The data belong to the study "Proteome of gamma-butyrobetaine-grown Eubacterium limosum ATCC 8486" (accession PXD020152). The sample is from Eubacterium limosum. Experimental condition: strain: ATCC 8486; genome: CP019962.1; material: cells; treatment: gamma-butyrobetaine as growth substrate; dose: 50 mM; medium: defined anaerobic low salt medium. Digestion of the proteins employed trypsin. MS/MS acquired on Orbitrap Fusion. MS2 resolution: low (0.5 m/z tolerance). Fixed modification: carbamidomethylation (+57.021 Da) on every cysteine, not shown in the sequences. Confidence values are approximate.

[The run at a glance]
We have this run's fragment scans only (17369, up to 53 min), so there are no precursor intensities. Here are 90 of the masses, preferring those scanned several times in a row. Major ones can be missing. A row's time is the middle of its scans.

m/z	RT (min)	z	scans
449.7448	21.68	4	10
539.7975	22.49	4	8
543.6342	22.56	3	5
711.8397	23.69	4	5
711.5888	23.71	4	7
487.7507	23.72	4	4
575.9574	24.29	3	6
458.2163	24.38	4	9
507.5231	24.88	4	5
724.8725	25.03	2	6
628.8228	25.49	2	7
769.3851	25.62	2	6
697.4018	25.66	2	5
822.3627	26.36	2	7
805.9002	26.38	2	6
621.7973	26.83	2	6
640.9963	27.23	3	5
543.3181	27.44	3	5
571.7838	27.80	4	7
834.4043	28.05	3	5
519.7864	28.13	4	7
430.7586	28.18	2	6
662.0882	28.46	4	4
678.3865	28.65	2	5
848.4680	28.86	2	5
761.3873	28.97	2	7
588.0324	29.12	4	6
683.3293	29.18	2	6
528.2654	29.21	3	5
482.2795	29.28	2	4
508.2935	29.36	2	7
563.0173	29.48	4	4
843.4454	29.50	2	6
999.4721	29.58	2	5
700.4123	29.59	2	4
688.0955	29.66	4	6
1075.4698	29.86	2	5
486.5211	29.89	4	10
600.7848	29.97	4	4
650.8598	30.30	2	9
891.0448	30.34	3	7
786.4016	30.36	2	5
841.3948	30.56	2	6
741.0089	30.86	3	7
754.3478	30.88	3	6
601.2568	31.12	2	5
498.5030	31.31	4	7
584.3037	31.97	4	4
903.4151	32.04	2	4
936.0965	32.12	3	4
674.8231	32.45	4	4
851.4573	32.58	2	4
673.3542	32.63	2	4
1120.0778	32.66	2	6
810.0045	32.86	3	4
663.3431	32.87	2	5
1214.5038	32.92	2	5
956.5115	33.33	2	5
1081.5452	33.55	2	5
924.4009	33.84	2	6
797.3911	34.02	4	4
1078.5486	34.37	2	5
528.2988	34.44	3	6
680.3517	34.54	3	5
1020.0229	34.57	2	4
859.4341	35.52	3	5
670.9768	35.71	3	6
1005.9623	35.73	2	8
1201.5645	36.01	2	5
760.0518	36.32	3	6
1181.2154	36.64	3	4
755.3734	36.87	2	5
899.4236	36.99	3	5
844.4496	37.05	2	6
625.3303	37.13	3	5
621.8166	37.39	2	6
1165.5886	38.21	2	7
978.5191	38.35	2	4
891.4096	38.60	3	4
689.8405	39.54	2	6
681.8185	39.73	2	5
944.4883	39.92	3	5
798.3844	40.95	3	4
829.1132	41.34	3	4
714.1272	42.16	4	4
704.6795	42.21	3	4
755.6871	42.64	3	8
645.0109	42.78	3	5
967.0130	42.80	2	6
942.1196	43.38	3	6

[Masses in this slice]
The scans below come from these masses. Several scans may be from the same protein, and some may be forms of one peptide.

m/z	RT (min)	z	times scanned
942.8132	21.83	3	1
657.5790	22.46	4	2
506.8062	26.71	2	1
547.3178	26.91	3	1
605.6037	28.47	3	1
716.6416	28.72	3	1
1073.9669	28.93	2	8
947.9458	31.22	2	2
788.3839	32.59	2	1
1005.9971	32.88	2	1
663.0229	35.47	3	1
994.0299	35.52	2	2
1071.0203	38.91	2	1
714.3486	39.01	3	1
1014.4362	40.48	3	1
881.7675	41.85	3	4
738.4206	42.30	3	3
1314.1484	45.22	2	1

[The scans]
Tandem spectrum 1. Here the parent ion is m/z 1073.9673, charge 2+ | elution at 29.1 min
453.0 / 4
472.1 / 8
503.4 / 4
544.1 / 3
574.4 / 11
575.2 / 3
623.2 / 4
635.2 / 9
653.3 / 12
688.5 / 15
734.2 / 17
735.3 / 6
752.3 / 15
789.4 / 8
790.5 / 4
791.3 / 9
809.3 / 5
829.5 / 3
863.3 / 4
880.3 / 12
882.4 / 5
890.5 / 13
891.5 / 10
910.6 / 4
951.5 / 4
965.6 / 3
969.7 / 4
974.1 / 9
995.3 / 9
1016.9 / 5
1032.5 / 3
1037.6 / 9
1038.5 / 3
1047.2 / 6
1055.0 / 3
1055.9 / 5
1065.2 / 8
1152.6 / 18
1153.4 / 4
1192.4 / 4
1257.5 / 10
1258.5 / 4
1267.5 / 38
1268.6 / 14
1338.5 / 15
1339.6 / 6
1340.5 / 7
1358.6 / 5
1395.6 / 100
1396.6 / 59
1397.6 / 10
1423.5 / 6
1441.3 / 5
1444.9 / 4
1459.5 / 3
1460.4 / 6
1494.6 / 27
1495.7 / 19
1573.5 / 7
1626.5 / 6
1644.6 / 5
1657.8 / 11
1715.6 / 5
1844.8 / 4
Fragment matches:
503.4	y_5
574.4	y_6
688.5	y_7
789.4	y_8
890.5	y_9
1037.6	y_10
1152.6	y_11
1267.5	y_12
1338.5	y_13
1395.6	y_14
1494.6	y_15
1657.8	y_16
829.5	y_16^2
974.1	y_18^2
653.3	b_5
752.3	b_6
809.3	b_7
880.3	b_8
995.3	b_9
1257.5	b_11
1358.6	b_12
1459.5	b_13
1573.5	b_14
1644.6	b_15
1715.6	b_16
1844.8	b_17
472.1	b_4-H2O
635.2	b_5-H2O
734.2	b_6-H2O
791.3	b_7-H2O
863.3	b_8-NH3
1340.5	b_12-H2O
575.2	y_6 13C
735.3	b_6-H2O 13C
790.5	y_8 13C
1038.5	y_10 13C
1153.4	y_11 13C
1258.5	b_11 13C
1268.6	y_12 13C
1339.6	y_13 13C
1396.6	y_14 13C
1495.7	y_15 13C
Proposed peptide: EACEYVGADDFTTNAAEGVK (0.99)
Source protein: Quaternary-amine-specific corrinoid protein (mtqC, P0DX07)

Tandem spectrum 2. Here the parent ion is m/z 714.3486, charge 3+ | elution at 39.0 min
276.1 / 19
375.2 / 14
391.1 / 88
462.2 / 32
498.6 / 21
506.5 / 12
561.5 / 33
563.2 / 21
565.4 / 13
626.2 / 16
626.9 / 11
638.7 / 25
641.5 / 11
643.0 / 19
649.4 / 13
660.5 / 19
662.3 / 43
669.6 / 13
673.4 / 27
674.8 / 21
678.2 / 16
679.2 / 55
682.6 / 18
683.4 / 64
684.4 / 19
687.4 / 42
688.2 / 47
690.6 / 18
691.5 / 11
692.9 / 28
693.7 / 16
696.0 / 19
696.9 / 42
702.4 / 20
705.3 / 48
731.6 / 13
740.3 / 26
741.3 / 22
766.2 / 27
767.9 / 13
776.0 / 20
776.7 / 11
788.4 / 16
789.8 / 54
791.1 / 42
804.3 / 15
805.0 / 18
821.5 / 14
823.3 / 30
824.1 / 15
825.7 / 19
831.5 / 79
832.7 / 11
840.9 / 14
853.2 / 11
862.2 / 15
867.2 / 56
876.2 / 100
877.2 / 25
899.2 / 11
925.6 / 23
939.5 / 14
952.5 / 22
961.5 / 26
Fragment matches:
276.1	y_2
462.2	y_4
626.2	y_11^2
789.8	y_14^2
925.6	y_17^2
563.2	b_6
791.1	b_15^2
831.5	b_16-H2O^2
391.1	y_3 or b_4
662.3	y_6 or b_7
740.3	y_13^2 or b_14^2
876.2	y_16^2 or b_17^2
Proposed peptide: GYAVTAVDLSEEMLTVADEK (0.99)
Source protein: SAM-dependent methyltransferase (B2M23_10385, A0AAC9W3I3)

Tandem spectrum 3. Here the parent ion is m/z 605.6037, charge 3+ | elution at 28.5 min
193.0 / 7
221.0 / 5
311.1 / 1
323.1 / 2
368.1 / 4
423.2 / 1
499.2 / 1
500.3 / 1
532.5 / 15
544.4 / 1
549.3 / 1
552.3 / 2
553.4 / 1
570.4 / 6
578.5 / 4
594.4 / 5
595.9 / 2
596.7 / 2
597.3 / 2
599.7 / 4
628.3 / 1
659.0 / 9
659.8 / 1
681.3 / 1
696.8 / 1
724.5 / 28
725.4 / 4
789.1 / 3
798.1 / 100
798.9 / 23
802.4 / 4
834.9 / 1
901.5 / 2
Fragment matches:
594.4	y_9^2
659.0	y_10^2
724.5	y_11^2
798.1	y_12^2
532.5	y_12^3
221.0	b_2
368.1	b_3
193.0	a_2
599.7	p-H2O^3
Proposed peptide: GYFMETYNKEEFEK (0.99)
Source protein: dTDP-4-dehydrorhamnose 3,5-epimerase (B2M23_07225, A0AAC9QTB6)

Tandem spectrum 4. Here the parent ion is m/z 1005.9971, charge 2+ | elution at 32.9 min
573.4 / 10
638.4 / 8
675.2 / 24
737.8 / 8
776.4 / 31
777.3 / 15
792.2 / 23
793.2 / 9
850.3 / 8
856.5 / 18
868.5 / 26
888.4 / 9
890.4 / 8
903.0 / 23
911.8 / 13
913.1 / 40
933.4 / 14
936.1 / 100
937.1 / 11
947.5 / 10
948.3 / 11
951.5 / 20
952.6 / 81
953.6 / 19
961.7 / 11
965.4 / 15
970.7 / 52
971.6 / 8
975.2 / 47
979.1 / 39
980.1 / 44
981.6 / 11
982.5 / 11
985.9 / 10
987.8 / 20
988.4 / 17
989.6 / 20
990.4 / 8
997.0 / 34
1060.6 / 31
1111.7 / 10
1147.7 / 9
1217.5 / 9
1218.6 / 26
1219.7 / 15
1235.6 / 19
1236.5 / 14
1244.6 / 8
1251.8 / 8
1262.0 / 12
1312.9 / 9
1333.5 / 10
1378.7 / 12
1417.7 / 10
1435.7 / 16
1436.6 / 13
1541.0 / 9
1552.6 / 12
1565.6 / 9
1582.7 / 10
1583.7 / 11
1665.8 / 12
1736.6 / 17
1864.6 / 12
Fragment matches:
675.2	y_6
776.4	y_7
1060.6	y_10
1378.7	y_13
1435.7	y_14
1582.7	y_15
792.2	y_15^2
856.5	y_16^2
913.1	y_17^2
850.3	b_8
951.5	b_9
1235.6	b_12
1552.6	b_15
1665.8	b_16
1417.7	y_14-H2O
933.4	b_9-H2O
1217.5	b_12-H2O
1218.6	y_12 or b_12-NH3
997.0	p-H2O^2
777.3	y_7 13C
1236.5	b_12 13C
1436.6	y_14 13C
1583.7	y_15 13C
Proposed peptide: SVLEFGCGTGNITSELAQK (0.99)
Source protein: SAM-dependent methyltransferase (B2M23_10385, A0AAC9W3I3)

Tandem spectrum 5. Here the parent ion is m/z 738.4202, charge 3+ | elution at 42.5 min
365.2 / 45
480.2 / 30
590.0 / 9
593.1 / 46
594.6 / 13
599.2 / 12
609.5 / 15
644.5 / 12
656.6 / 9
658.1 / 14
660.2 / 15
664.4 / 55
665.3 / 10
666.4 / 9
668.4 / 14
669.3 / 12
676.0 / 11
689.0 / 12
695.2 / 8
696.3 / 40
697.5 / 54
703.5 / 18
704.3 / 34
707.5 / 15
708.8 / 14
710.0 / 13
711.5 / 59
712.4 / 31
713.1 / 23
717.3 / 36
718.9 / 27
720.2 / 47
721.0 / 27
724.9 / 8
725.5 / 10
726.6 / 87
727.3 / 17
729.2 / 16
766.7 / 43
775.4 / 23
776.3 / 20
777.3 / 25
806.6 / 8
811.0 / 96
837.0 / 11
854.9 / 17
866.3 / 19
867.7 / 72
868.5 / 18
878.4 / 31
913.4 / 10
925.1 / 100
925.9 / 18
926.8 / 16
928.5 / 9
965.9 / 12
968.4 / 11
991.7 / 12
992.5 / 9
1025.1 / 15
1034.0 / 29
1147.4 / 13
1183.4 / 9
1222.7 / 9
Fragment matches:
365.2	y_3
480.2	y_4
593.1	y_5
664.4	y_6
777.3	y_7
878.4	y_8
696.3	b_6
866.3	b_8
1222.7	b_12
718.9	b_14^2
775.4	b_15^2
811.0	b_16^2
867.7	b_17^2
925.1	b_18^2
968.4	b_19^2
1025.1	b_20-H2O^2
668.4	b_13^2 or a_6
665.3	y_6 13C
Proposed peptide: EIKPDIIGISGVLTLAIDSMK (0.99)
Source protein: Quaternary-amine-specific corrinoid protein (mtqC, P0DX07)

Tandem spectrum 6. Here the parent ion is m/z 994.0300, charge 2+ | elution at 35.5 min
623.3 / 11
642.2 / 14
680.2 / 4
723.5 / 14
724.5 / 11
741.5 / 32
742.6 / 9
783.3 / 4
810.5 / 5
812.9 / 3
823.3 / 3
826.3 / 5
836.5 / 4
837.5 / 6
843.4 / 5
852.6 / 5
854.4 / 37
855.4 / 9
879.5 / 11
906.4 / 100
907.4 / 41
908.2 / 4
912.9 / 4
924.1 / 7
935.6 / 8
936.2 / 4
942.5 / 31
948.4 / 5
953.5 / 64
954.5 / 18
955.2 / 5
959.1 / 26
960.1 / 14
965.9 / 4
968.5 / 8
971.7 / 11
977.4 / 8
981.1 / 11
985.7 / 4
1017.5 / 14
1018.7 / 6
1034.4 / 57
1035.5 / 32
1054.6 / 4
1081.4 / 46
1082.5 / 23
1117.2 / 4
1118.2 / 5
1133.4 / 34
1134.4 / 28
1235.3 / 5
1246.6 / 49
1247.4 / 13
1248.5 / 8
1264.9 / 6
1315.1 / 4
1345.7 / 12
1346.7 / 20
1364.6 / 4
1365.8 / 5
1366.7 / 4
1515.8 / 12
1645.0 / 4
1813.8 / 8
Fragment matches:
623.3	y_5
906.4	y_8
1034.4	y_9
1133.4	y_10
1246.6	y_11
1345.7	y_12
1515.8	y_14
1645.0	y_15
879.5	y_16^2
642.2	b_6
741.5	b_7
854.4	b_8
953.5	b_9
1364.6	b_13
723.5	b_7-H2O
836.5	b_8-H2O
837.5	b_8-NH3
935.6	b_9-H2O
1346.7	b_13-H2O
742.6	b_7 13C
855.4	b_8 13C
907.4	y_8 13C
954.5	b_9 13C
1035.5	y_9 13C
1134.4	y_10 13C
Proposed peptide: TQIEGLVIVQPSVFGDER (0.99)
Source protein: dTDP-4-dehydrorhamnose 3,5-epimerase (B2M23_07225, A0AAC9QTB6)

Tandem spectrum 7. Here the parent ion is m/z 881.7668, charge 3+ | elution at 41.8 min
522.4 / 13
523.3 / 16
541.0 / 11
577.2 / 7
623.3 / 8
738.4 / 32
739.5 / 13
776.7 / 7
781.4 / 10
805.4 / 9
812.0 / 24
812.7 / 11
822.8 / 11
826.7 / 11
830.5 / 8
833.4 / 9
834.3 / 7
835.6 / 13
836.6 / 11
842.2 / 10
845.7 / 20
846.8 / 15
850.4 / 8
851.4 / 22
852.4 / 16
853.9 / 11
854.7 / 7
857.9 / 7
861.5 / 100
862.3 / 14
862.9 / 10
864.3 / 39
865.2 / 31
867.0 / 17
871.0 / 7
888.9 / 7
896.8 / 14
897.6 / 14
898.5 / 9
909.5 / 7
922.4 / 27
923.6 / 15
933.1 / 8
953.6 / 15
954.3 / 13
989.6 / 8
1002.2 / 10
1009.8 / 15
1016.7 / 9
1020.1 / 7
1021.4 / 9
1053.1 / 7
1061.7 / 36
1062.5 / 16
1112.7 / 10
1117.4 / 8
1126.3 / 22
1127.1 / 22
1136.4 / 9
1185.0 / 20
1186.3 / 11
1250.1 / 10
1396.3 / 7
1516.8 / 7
Fragment matches:
522.4	y_4
623.3	y_5
738.4	y_6
851.4	y_7
922.4	y_8
1021.4	y_9
1136.4	y_10
577.2	b_6
781.4	b_8
909.5	b_9
812.0	b_16^2
861.5	b_17^2
896.8	b_18^2
953.6	b_19^2
1061.7	b_21^2
1185.0	b_23^2
833.4	y_7-H2O
1516.8	y_14-H2O
1002.2	b_20-H2O^2
1126.3	b_22-H2O^2
739.5	y_6 13C
923.6	y_8 13C
Proposed peptide: SM(+15.99)AEAAGFQVTDLGIDVAIDTFVEK (0.90)
Source protein: Quaternary-amine-specific corrinoid protein (mtqC, P0DX07)

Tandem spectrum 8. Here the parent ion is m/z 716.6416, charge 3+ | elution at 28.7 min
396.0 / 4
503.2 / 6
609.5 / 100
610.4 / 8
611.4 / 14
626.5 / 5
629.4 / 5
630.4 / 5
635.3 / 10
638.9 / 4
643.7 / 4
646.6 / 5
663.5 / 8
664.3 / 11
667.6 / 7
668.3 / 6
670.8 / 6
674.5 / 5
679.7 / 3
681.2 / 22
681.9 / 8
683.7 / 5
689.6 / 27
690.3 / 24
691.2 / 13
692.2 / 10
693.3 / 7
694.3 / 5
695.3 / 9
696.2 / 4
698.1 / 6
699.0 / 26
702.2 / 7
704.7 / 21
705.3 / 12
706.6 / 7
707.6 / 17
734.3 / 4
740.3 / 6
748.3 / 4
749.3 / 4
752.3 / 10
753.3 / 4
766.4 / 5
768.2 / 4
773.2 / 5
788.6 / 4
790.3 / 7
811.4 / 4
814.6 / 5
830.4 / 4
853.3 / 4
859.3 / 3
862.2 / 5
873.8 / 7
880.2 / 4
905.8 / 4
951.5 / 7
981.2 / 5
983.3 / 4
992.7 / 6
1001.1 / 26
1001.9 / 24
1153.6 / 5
Compared with scan 1, this peptide measures about 0.98 Da heavier. The peaks in common include scan 1's b_6, b_8 and y_5.
Fragment matches:
503.2	y_5
790.3	y_8
1153.6	y_11
699.0	y_14^2
748.3	y_15^2
752.3	b_6
880.2	b_8
690.3	y_14-NH3^2 or y_14-H2O^2
1001.1	y_19-H2O^2 or b_19^2
753.3	b_6 13C
Proposed peptide: EACEYVGADDFTTN(+0.98)AAEGVK (0.85) / other (0.15)
Source protein: Quaternary-amine-specific corrinoid protein (mtqC, P0DX07)

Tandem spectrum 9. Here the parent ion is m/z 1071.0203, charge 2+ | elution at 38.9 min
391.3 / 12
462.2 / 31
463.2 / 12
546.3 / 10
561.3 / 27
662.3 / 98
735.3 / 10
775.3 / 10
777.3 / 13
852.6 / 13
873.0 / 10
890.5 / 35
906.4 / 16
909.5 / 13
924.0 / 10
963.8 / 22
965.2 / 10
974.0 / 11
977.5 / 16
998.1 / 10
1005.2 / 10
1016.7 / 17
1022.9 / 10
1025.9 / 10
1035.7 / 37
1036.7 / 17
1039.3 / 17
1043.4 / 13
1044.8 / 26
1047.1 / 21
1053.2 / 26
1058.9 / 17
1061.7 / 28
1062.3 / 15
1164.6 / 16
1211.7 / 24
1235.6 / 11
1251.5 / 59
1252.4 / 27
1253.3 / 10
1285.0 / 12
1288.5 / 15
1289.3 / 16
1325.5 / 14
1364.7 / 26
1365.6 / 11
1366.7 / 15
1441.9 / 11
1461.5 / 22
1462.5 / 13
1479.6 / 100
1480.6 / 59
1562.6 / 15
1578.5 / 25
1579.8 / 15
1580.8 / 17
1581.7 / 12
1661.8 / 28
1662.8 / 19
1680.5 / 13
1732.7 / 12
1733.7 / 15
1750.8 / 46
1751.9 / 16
Fragment matches:
462.2	y_4
561.3	y_5
775.3	y_7
906.4	y_8
1035.7	y_9
1164.6	y_10
1251.5	y_11
1364.7	y_12
1479.6	y_13
1578.5	y_14
1750.8	y_16
777.3	b_8
890.5	b_9
977.5	b_10
1235.6	b_12
1366.7	b_13
1580.8	b_15
1562.6	b_15-H2O
1661.8	b_16-H2O
391.3	y_3 or b_4
662.3	y_6 or b_7
1461.5	b_14-H2O or y_13-H2O
1732.7	b_17-H2O or y_16-H2O
1062.3	p-H2O^2
463.2	y_4 13C
1036.7	y_9 13C
1252.4	y_11 13C
1365.6	y_12 13C
1480.6	y_13 13C
1581.7	b_15 13C
1662.8	b_16-H2O 13C
1751.9	y_16 13C
Proposed peptide: GYAVTAVDLSEEMLTVADEK (0.99)
Source protein: SAM-dependent methyltransferase (B2M23_10385, A0AAC9W3I3)

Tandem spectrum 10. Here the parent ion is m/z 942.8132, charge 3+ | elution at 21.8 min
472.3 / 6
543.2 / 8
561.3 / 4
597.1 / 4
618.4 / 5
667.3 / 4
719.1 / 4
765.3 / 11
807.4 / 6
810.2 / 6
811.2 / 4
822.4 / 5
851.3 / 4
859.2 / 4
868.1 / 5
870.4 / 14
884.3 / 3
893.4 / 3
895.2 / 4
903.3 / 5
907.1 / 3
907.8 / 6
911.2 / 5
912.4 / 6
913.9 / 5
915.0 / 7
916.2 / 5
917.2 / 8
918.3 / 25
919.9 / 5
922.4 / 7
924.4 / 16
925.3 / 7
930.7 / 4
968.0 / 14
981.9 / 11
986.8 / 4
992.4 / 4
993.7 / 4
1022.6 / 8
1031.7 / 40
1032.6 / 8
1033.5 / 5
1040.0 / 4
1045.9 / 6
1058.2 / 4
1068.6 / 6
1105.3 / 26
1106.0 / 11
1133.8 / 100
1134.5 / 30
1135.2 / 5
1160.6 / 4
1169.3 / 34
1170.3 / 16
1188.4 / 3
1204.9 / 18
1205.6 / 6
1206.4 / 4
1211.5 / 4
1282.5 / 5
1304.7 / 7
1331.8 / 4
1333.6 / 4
Fragment matches:
822.4	y_7
810.2	y_15^2
918.3	y_17^2
968.0	y_18^2
1031.7	y_19^2
1105.3	y_20^2
1133.8	y_21^2
1169.3	y_22^2
1204.9	y_23^2
870.4	y_25^3
618.4	b_7
765.3	b_8
893.4	b_9
992.4	b_10
472.3	b_5-H2O
543.2	b_6-H2O
Proposed peptide: SMAEAAGFQVTDLGIDVAIDTFVEKAK (0.90)
Source protein: Quaternary-amine-specific corrinoid protein (mtqC, P0DX07)

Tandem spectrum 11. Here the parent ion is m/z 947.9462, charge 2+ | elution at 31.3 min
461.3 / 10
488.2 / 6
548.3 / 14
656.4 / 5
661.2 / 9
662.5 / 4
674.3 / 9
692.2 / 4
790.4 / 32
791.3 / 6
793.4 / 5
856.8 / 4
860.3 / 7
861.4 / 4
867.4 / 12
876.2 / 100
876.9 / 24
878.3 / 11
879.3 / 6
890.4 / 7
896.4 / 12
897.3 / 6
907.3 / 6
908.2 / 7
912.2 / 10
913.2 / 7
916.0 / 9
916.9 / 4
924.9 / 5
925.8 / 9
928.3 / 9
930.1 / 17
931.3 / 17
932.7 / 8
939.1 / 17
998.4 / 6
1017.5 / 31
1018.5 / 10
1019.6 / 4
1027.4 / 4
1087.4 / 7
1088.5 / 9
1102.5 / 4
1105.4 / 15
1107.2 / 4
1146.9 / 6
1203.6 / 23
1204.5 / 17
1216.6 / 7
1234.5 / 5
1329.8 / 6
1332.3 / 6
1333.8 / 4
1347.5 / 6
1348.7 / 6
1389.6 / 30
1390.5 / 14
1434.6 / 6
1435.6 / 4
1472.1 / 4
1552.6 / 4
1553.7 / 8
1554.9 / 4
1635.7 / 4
Fragment matches:
461.3	y_4
548.3	y_5
661.2	y_6
790.4	y_7
1017.5	y_10
1203.6	y_11
1389.6	y_13
1552.6	y_14
876.2	y_16^2
692.2	b_7
878.3	b_8
1105.4	b_11
1234.5	b_12
1347.5	b_13
1434.6	b_14
1635.7	y_15-H2O
488.2	b_5-H2O
674.3	b_7-H2O
860.3	b_8-H2O
931.3	b_9-H2O
1087.4	b_11-H2O
1216.6	b_12-H2O
1329.8	b_13-H2O
939.1	p-H2O^2
791.3	y_7 13C
861.4	b_8-H2O 13C
879.3	b_8 13C
1018.5	y_10 13C
1204.5	y_11 13C
1348.7	b_13 13C
1390.5	y_13 13C
1435.6	b_14 13C
Proposed peptide: GSPTYGEWAGVELSAENK (0.99)
Source protein: dTDP-4-dehydrorhamnose 3,5-epimerase (B2M23_07225, A0AAC9QTB6)

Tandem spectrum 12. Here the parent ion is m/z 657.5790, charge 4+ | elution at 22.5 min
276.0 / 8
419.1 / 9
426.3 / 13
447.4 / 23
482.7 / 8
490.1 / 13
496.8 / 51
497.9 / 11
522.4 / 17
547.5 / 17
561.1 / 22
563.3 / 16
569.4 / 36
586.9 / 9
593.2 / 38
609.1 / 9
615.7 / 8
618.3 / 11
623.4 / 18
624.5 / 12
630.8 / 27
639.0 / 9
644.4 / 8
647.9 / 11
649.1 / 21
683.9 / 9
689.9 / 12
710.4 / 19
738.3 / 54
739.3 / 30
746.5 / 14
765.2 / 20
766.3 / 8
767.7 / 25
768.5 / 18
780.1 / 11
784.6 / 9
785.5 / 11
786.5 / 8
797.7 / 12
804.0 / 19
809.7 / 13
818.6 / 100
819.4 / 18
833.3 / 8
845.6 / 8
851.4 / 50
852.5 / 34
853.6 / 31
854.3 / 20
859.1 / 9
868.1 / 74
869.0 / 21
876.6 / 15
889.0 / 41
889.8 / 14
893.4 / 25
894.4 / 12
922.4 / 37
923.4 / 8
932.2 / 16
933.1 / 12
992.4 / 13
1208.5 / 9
Compared with scan 7, this peptide measures about 15.99 Da lighter. Recurring here: that scan's y_5, y_6, y_7 and y_8. Moved by the same mass, divided by the ion's charge: that scan's b_8 to 765.2, b_9 to 893.4, b_16^2 to 804.0, b_18^2 to 889.0.
Fragment matches:
276.0	y_2
623.4	y_5
738.3	y_6
851.4	y_7
426.3	y_7^2
922.4	y_8
710.4	y_13^2
767.7	y_14^2
818.6	y_15^2
868.1	y_16^2
932.2	y_17^2
419.1	b_4
490.1	b_5
618.3	b_7
765.2	b_8
893.4	b_9
992.4	b_10
496.8	b_10^2
1208.5	b_12
689.9	b_14^2
746.5	b_15^2
804.0	b_16^2
889.0	b_18^2
739.3	y_6 13C
766.3	b_8 13C
852.5	y_7 13C
894.4	b_9 13C
923.4	y_8 13C
Proposed peptide: SMAEAAGFQVTDLGIDVAIDTFVEK (0.99)
Source protein: Quaternary-amine-specific corrinoid protein (mtqC, P0DX07)

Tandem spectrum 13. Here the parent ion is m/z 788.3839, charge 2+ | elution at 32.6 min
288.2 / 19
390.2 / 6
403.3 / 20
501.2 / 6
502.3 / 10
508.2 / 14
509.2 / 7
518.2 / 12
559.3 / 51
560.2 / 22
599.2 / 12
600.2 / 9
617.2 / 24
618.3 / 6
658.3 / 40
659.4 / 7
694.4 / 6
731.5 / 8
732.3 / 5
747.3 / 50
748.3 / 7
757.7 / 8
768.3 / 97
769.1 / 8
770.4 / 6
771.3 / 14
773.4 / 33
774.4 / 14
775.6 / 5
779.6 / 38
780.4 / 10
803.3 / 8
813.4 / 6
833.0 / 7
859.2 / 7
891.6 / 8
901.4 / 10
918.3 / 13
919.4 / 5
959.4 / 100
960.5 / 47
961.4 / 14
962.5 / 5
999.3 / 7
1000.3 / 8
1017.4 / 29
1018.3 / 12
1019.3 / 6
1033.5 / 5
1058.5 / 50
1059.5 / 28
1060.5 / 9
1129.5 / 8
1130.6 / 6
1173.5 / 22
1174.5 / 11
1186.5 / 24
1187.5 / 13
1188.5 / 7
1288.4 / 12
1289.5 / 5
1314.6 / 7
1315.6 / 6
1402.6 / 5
Fragment matches:
288.2	y_2
403.3	y_3
502.3	y_4
559.3	y_5
658.3	y_6
773.4	y_7
959.4	y_8
1058.5	y_9
1129.5	y_10
1186.5	y_11
1314.6	y_12
390.2	b_3
518.2	b_5
617.2	b_6
803.3	b_7
918.3	b_8
1017.4	b_9
1173.5	b_11
1288.4	b_12
501.2	b_5-NH3
599.2	b_6-H2O
901.4	b_8-NH3
999.3	b_9-H2O
1000.3	b_9-NH3
779.6	p-H2O^2
560.2	y_5 13C
618.3	b_6 13C
659.4	y_6 13C
774.4	y_7 13C
919.4	b_8 13C
960.5	y_8 13C
1018.3	b_9 13C
1059.5	y_9 13C
1130.6	y_10 13C
1174.5	b_11 13C
1187.5	y_11 13C
1289.5	b_12 13C
1315.6	y_12 13C
Proposed peptide: CTQGAVWDVGVDLR (0.99)
Source protein: dTDP-4-dehydrorhamnose 3,5-epimerase (B2M23_07225, A0AAC9QTB6)

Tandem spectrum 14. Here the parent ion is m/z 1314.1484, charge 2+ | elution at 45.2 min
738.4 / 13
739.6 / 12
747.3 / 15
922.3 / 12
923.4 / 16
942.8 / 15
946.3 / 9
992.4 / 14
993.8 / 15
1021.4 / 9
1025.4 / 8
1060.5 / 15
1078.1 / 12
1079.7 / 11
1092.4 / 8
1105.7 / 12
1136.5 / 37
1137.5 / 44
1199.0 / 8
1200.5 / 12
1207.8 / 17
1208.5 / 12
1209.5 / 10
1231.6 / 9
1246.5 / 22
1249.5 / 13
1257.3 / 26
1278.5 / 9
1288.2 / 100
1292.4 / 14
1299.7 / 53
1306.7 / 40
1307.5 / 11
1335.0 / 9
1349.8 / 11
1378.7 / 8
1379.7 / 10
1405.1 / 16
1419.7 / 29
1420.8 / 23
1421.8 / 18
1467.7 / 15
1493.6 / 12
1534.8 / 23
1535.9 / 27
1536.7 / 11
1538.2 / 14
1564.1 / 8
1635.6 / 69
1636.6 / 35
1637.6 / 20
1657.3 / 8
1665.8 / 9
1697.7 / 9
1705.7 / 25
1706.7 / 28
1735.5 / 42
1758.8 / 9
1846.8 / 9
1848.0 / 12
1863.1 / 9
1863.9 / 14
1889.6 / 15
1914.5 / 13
Same neutral mass as scan 12, in a different charge state, but 23 min later. Recurring here: scan 12's b_10, b_12, y_6 and y_8.
Fragment matches:
738.4	y_6
922.3	y_8
1021.4	y_9
1136.5	y_10
1249.5	y_11
1306.7	y_12
1419.7	y_13
1534.8	y_14
1635.6	y_15
1863.1	y_17
992.4	b_10
1208.5	b_12
1378.7	b_14
1705.7	b_17
1231.6	y_11-H2O
747.3	b_8-H2O
1758.8	b_18-H2O
1209.5	b_12 13C
1420.8	y_13 13C
1535.9	y_14 13C
1636.6	y_15 13C
1706.7	b_17 13C
Proposed peptide: SMAEAAGFQVTDLGIDVAIDTFVEK (0.90)
Source protein: Quaternary-amine-specific corrinoid protein (mtqC, P0DX07)

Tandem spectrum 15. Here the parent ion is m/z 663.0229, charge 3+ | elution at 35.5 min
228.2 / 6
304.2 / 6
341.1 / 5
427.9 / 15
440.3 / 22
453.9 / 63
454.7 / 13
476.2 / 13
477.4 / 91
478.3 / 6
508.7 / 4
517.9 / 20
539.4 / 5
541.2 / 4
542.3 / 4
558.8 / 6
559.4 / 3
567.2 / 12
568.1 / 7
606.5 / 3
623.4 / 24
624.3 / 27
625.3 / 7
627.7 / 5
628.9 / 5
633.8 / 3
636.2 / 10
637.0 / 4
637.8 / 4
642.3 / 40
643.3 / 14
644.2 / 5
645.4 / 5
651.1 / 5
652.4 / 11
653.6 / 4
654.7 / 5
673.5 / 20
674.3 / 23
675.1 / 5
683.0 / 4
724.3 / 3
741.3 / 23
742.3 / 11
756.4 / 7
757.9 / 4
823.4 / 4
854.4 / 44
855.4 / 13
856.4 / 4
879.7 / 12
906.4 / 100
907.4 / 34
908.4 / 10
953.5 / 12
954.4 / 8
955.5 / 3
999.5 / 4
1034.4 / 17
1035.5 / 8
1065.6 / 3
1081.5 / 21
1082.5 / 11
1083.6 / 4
The same neutral mass as scan 6, in a different charge state and at about the same time. Recurring here: scan 6's b_6, b_7, b_8, b_9, y_5, y_8, y_9 and y_16^2.
Fragment matches:
304.2	y_2
476.2	y_4
623.4	y_5
906.4	y_8
453.9	y_8^2
1034.4	y_9
517.9	y_9^2
567.2	y_10^2
673.5	y_12^2
879.7	y_16^2
642.3	b_6
741.3	b_7
854.4	b_8
427.9	b_8^2
953.5	b_9
477.4	b_9^2
1081.5	b_10
541.2	b_10^2
683.0	b_13^2
756.4	b_14^2
508.7	y_9-H2O^2
724.3	b_7-NH3
674.3	b_13-H2O^2 or b_13-NH3^2
643.3	b_6 13C
742.3	b_7 13C
855.4	b_8 13C
907.4	y_8 13C
954.4	b_9 13C
1035.5	y_9 13C
1082.5	b_10 13C
Proposed peptide: TQIEGLVIVQPSVFGDER (0.99)
Source protein: dTDP-4-dehydrorhamnose 3,5-epimerase (B2M23_07225, A0AAC9QTB6)

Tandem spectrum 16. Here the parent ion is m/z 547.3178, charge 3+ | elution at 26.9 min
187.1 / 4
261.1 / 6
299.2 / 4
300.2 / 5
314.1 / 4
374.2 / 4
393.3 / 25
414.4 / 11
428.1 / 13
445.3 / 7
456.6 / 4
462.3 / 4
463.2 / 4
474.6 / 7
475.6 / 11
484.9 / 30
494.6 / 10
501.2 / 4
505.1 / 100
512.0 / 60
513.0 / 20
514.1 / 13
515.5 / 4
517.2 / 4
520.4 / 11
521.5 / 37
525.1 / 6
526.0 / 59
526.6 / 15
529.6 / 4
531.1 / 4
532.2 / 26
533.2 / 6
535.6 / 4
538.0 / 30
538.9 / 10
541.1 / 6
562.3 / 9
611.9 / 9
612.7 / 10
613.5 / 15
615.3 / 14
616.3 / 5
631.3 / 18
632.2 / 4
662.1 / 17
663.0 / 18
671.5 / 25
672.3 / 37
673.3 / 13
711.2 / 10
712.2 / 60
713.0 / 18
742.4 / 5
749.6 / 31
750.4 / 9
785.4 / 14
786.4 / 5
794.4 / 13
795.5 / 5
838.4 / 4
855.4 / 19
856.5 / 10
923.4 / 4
Fragment matches:
615.3	y_6
672.3	y_7
785.4	y_8
393.3	y_8^2
671.5	y_13^2
749.6	y_15^2
299.2	b_4
501.2	b_6
742.4	b_8
855.4	b_9
428.1	b_9^2
484.9	b_10^2
616.3	y_6 13C
673.3	y_7 13C
786.4	y_8 13C
856.5	b_9 13C
Proposed peptide: AAGVDSKLIIGGNPVTK (0.99)
Source protein: Quaternary-amine-specific corrinoid protein (mtqC, P0DX07)

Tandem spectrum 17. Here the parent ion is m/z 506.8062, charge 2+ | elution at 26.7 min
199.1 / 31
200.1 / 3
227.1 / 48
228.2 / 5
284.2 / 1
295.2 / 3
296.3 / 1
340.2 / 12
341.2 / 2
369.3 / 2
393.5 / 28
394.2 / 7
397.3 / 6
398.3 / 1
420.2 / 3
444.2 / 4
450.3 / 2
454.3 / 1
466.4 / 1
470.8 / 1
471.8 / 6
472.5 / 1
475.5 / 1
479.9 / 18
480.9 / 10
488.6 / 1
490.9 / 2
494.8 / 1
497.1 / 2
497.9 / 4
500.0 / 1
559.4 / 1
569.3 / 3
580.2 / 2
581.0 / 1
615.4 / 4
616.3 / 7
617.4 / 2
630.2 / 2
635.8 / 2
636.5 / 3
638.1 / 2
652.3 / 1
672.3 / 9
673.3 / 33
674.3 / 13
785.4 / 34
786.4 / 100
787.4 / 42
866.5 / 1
Fragment matches:
444.2	y_4
616.3	y_6
673.3	y_7
786.4	y_8
393.5	y_8^2
227.1	b_2
340.2	b_3
397.3	b_4
569.3	b_6
199.1	a_2
369.3	a_4
497.9	p-H2O^2
398.3	b_4 13C
617.4	y_6 13C
674.3	y_7 13C
787.4	y_8 13C
Proposed peptide: LIIGGN(+0.98)PVTK (0.99)
Source protein: Quaternary-amine-specific corrinoid protein (mtqC, P0DX07)

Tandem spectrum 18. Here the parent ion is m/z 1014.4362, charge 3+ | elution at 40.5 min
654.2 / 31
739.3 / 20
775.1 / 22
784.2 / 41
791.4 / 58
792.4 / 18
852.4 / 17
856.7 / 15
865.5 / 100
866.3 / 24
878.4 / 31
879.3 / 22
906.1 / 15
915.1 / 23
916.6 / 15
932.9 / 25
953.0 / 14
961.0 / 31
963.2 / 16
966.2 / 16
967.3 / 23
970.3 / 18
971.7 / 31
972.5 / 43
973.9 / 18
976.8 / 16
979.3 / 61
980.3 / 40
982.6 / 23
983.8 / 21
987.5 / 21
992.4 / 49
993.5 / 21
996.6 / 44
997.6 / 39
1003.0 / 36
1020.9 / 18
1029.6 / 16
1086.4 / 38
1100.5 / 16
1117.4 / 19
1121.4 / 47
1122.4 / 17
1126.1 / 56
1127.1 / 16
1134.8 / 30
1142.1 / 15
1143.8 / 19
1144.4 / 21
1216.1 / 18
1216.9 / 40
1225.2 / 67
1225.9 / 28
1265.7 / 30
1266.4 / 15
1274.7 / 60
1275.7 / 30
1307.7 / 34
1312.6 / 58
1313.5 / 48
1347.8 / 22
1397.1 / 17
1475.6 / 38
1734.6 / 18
Fragment matches:
791.4	y_7
878.4	y_8
992.4	y_9
1121.4	y_10
1307.7	y_11
784.2	y_13^2
865.5	y_14^2
915.1	y_15^2
971.7	y_16^2
1029.6	y_17^2
1086.4	y_18^2
1143.8	y_19^2
1225.2	y_20^2
1274.7	y_21^2
1312.6	b_11
1475.6	b_12
1734.6	b_14
961.0	b_15^2
1126.1	b_18^2
775.1	y_13-H2O^2
906.1	y_15-H2O^2
963.2	y_16-H2O^2
1216.1	y_20-H2O^2
739.3	b_6-NH3
967.3	b_8-NH3
792.4	y_7 13C
879.3	y_8 13C
993.5	y_9 13C
1122.4	y_10 13C
1313.5	b_11 13C
Proposed peptide: DNTYVYDLDNVYCVWENSPDFEAGR (0.99)
Source protein: SAM-dependent methyltransferase (B2M23_10385, A0AAC9W3I3)

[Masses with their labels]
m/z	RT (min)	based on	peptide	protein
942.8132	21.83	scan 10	SMAEAAGFQVTDLGIDVAIDTFVEKAK	mtqC
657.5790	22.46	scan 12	SMAEAAGFQVTDLGIDVAIDTFVEK	mtqC
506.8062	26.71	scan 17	LIIGGN(+0.98)PVTK	mtqC
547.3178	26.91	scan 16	AAGVDSKLIIGGNPVTK	mtqC
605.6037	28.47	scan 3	GYFMETYNKEEFEK	dTDP-4-dehydrorhamnose 3,5-epimerase (A0AAC9QTB6)
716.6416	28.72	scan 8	EACEYVGADDFTTN(+0.98)AAEGVK	mtqC
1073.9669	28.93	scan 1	EACEYVGADDFTTNAAEGVK	mtqC
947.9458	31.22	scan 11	GSPTYGEWAGVELSAENK	dTDP-4-dehydrorhamnose 3,5-epimerase (A0AAC9QTB6)
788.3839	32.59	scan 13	CTQGAVWDVGVDLR	dTDP-4-dehydrorhamnose 3,5-epimerase (A0AAC9QTB6)
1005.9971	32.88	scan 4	SVLEFGCGTGNITSELAQK	SAM-dependent methyltransferase (A0AAC9W3I3)
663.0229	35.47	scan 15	TQIEGLVIVQPSVFGDER	dTDP-4-dehydrorhamnose 3,5-epimerase (A0AAC9QTB6)
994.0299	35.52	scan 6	TQIEGLVIVQPSVFGDER	dTDP-4-dehydrorhamnose 3,5-epimerase (A0AAC9QTB6)
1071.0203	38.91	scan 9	GYAVTAVDLSEEMLTVADEK	SAM-dependent methyltransferase (A0AAC9W3I3)
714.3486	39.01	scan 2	GYAVTAVDLSEEMLTVADEK	SAM-dependent methyltransferase (A0AAC9W3I3)
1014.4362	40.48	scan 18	DNTYVYDLDNVYCVWENSPDFEAGR	SAM-dependent methyltransferase (A0AAC9W3I3)
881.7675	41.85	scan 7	SM(+15.99)AEAAGFQVTDLGIDVAIDTFVEK	mtqC
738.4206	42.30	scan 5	EIKPDIIGISGVLTLAIDSMK	mtqC
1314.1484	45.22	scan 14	SMAEAAGFQVTDLGIDVAIDTFVEK	mtqC

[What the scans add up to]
- Scans 1, 5, 7, 8, 10, 12, 14, 16 and 17: 6 peptides of Quaternary-amine-specific corrinoid protein (mtqC, P0DX07). These scans cover residues 112-159 and 167-203 of its 210 residues.
- Scans 2, 4, 9 and 18: 3 peptides of SAM-dependent methyltransferase (B2M23_10385, A0AAC9W3I3). These scans cover residues 38-76 and 153-177 of its 247 residues.
- Scans 3, 6, 11, 13 and 15: 4 peptides of dTDP-4-dehydrorhamnose 3,5-epimerase (B2M23_07225, A0AAC9QTB6). These scans cover residues 9-40, 77-90 and 92-109 of its 186 residues.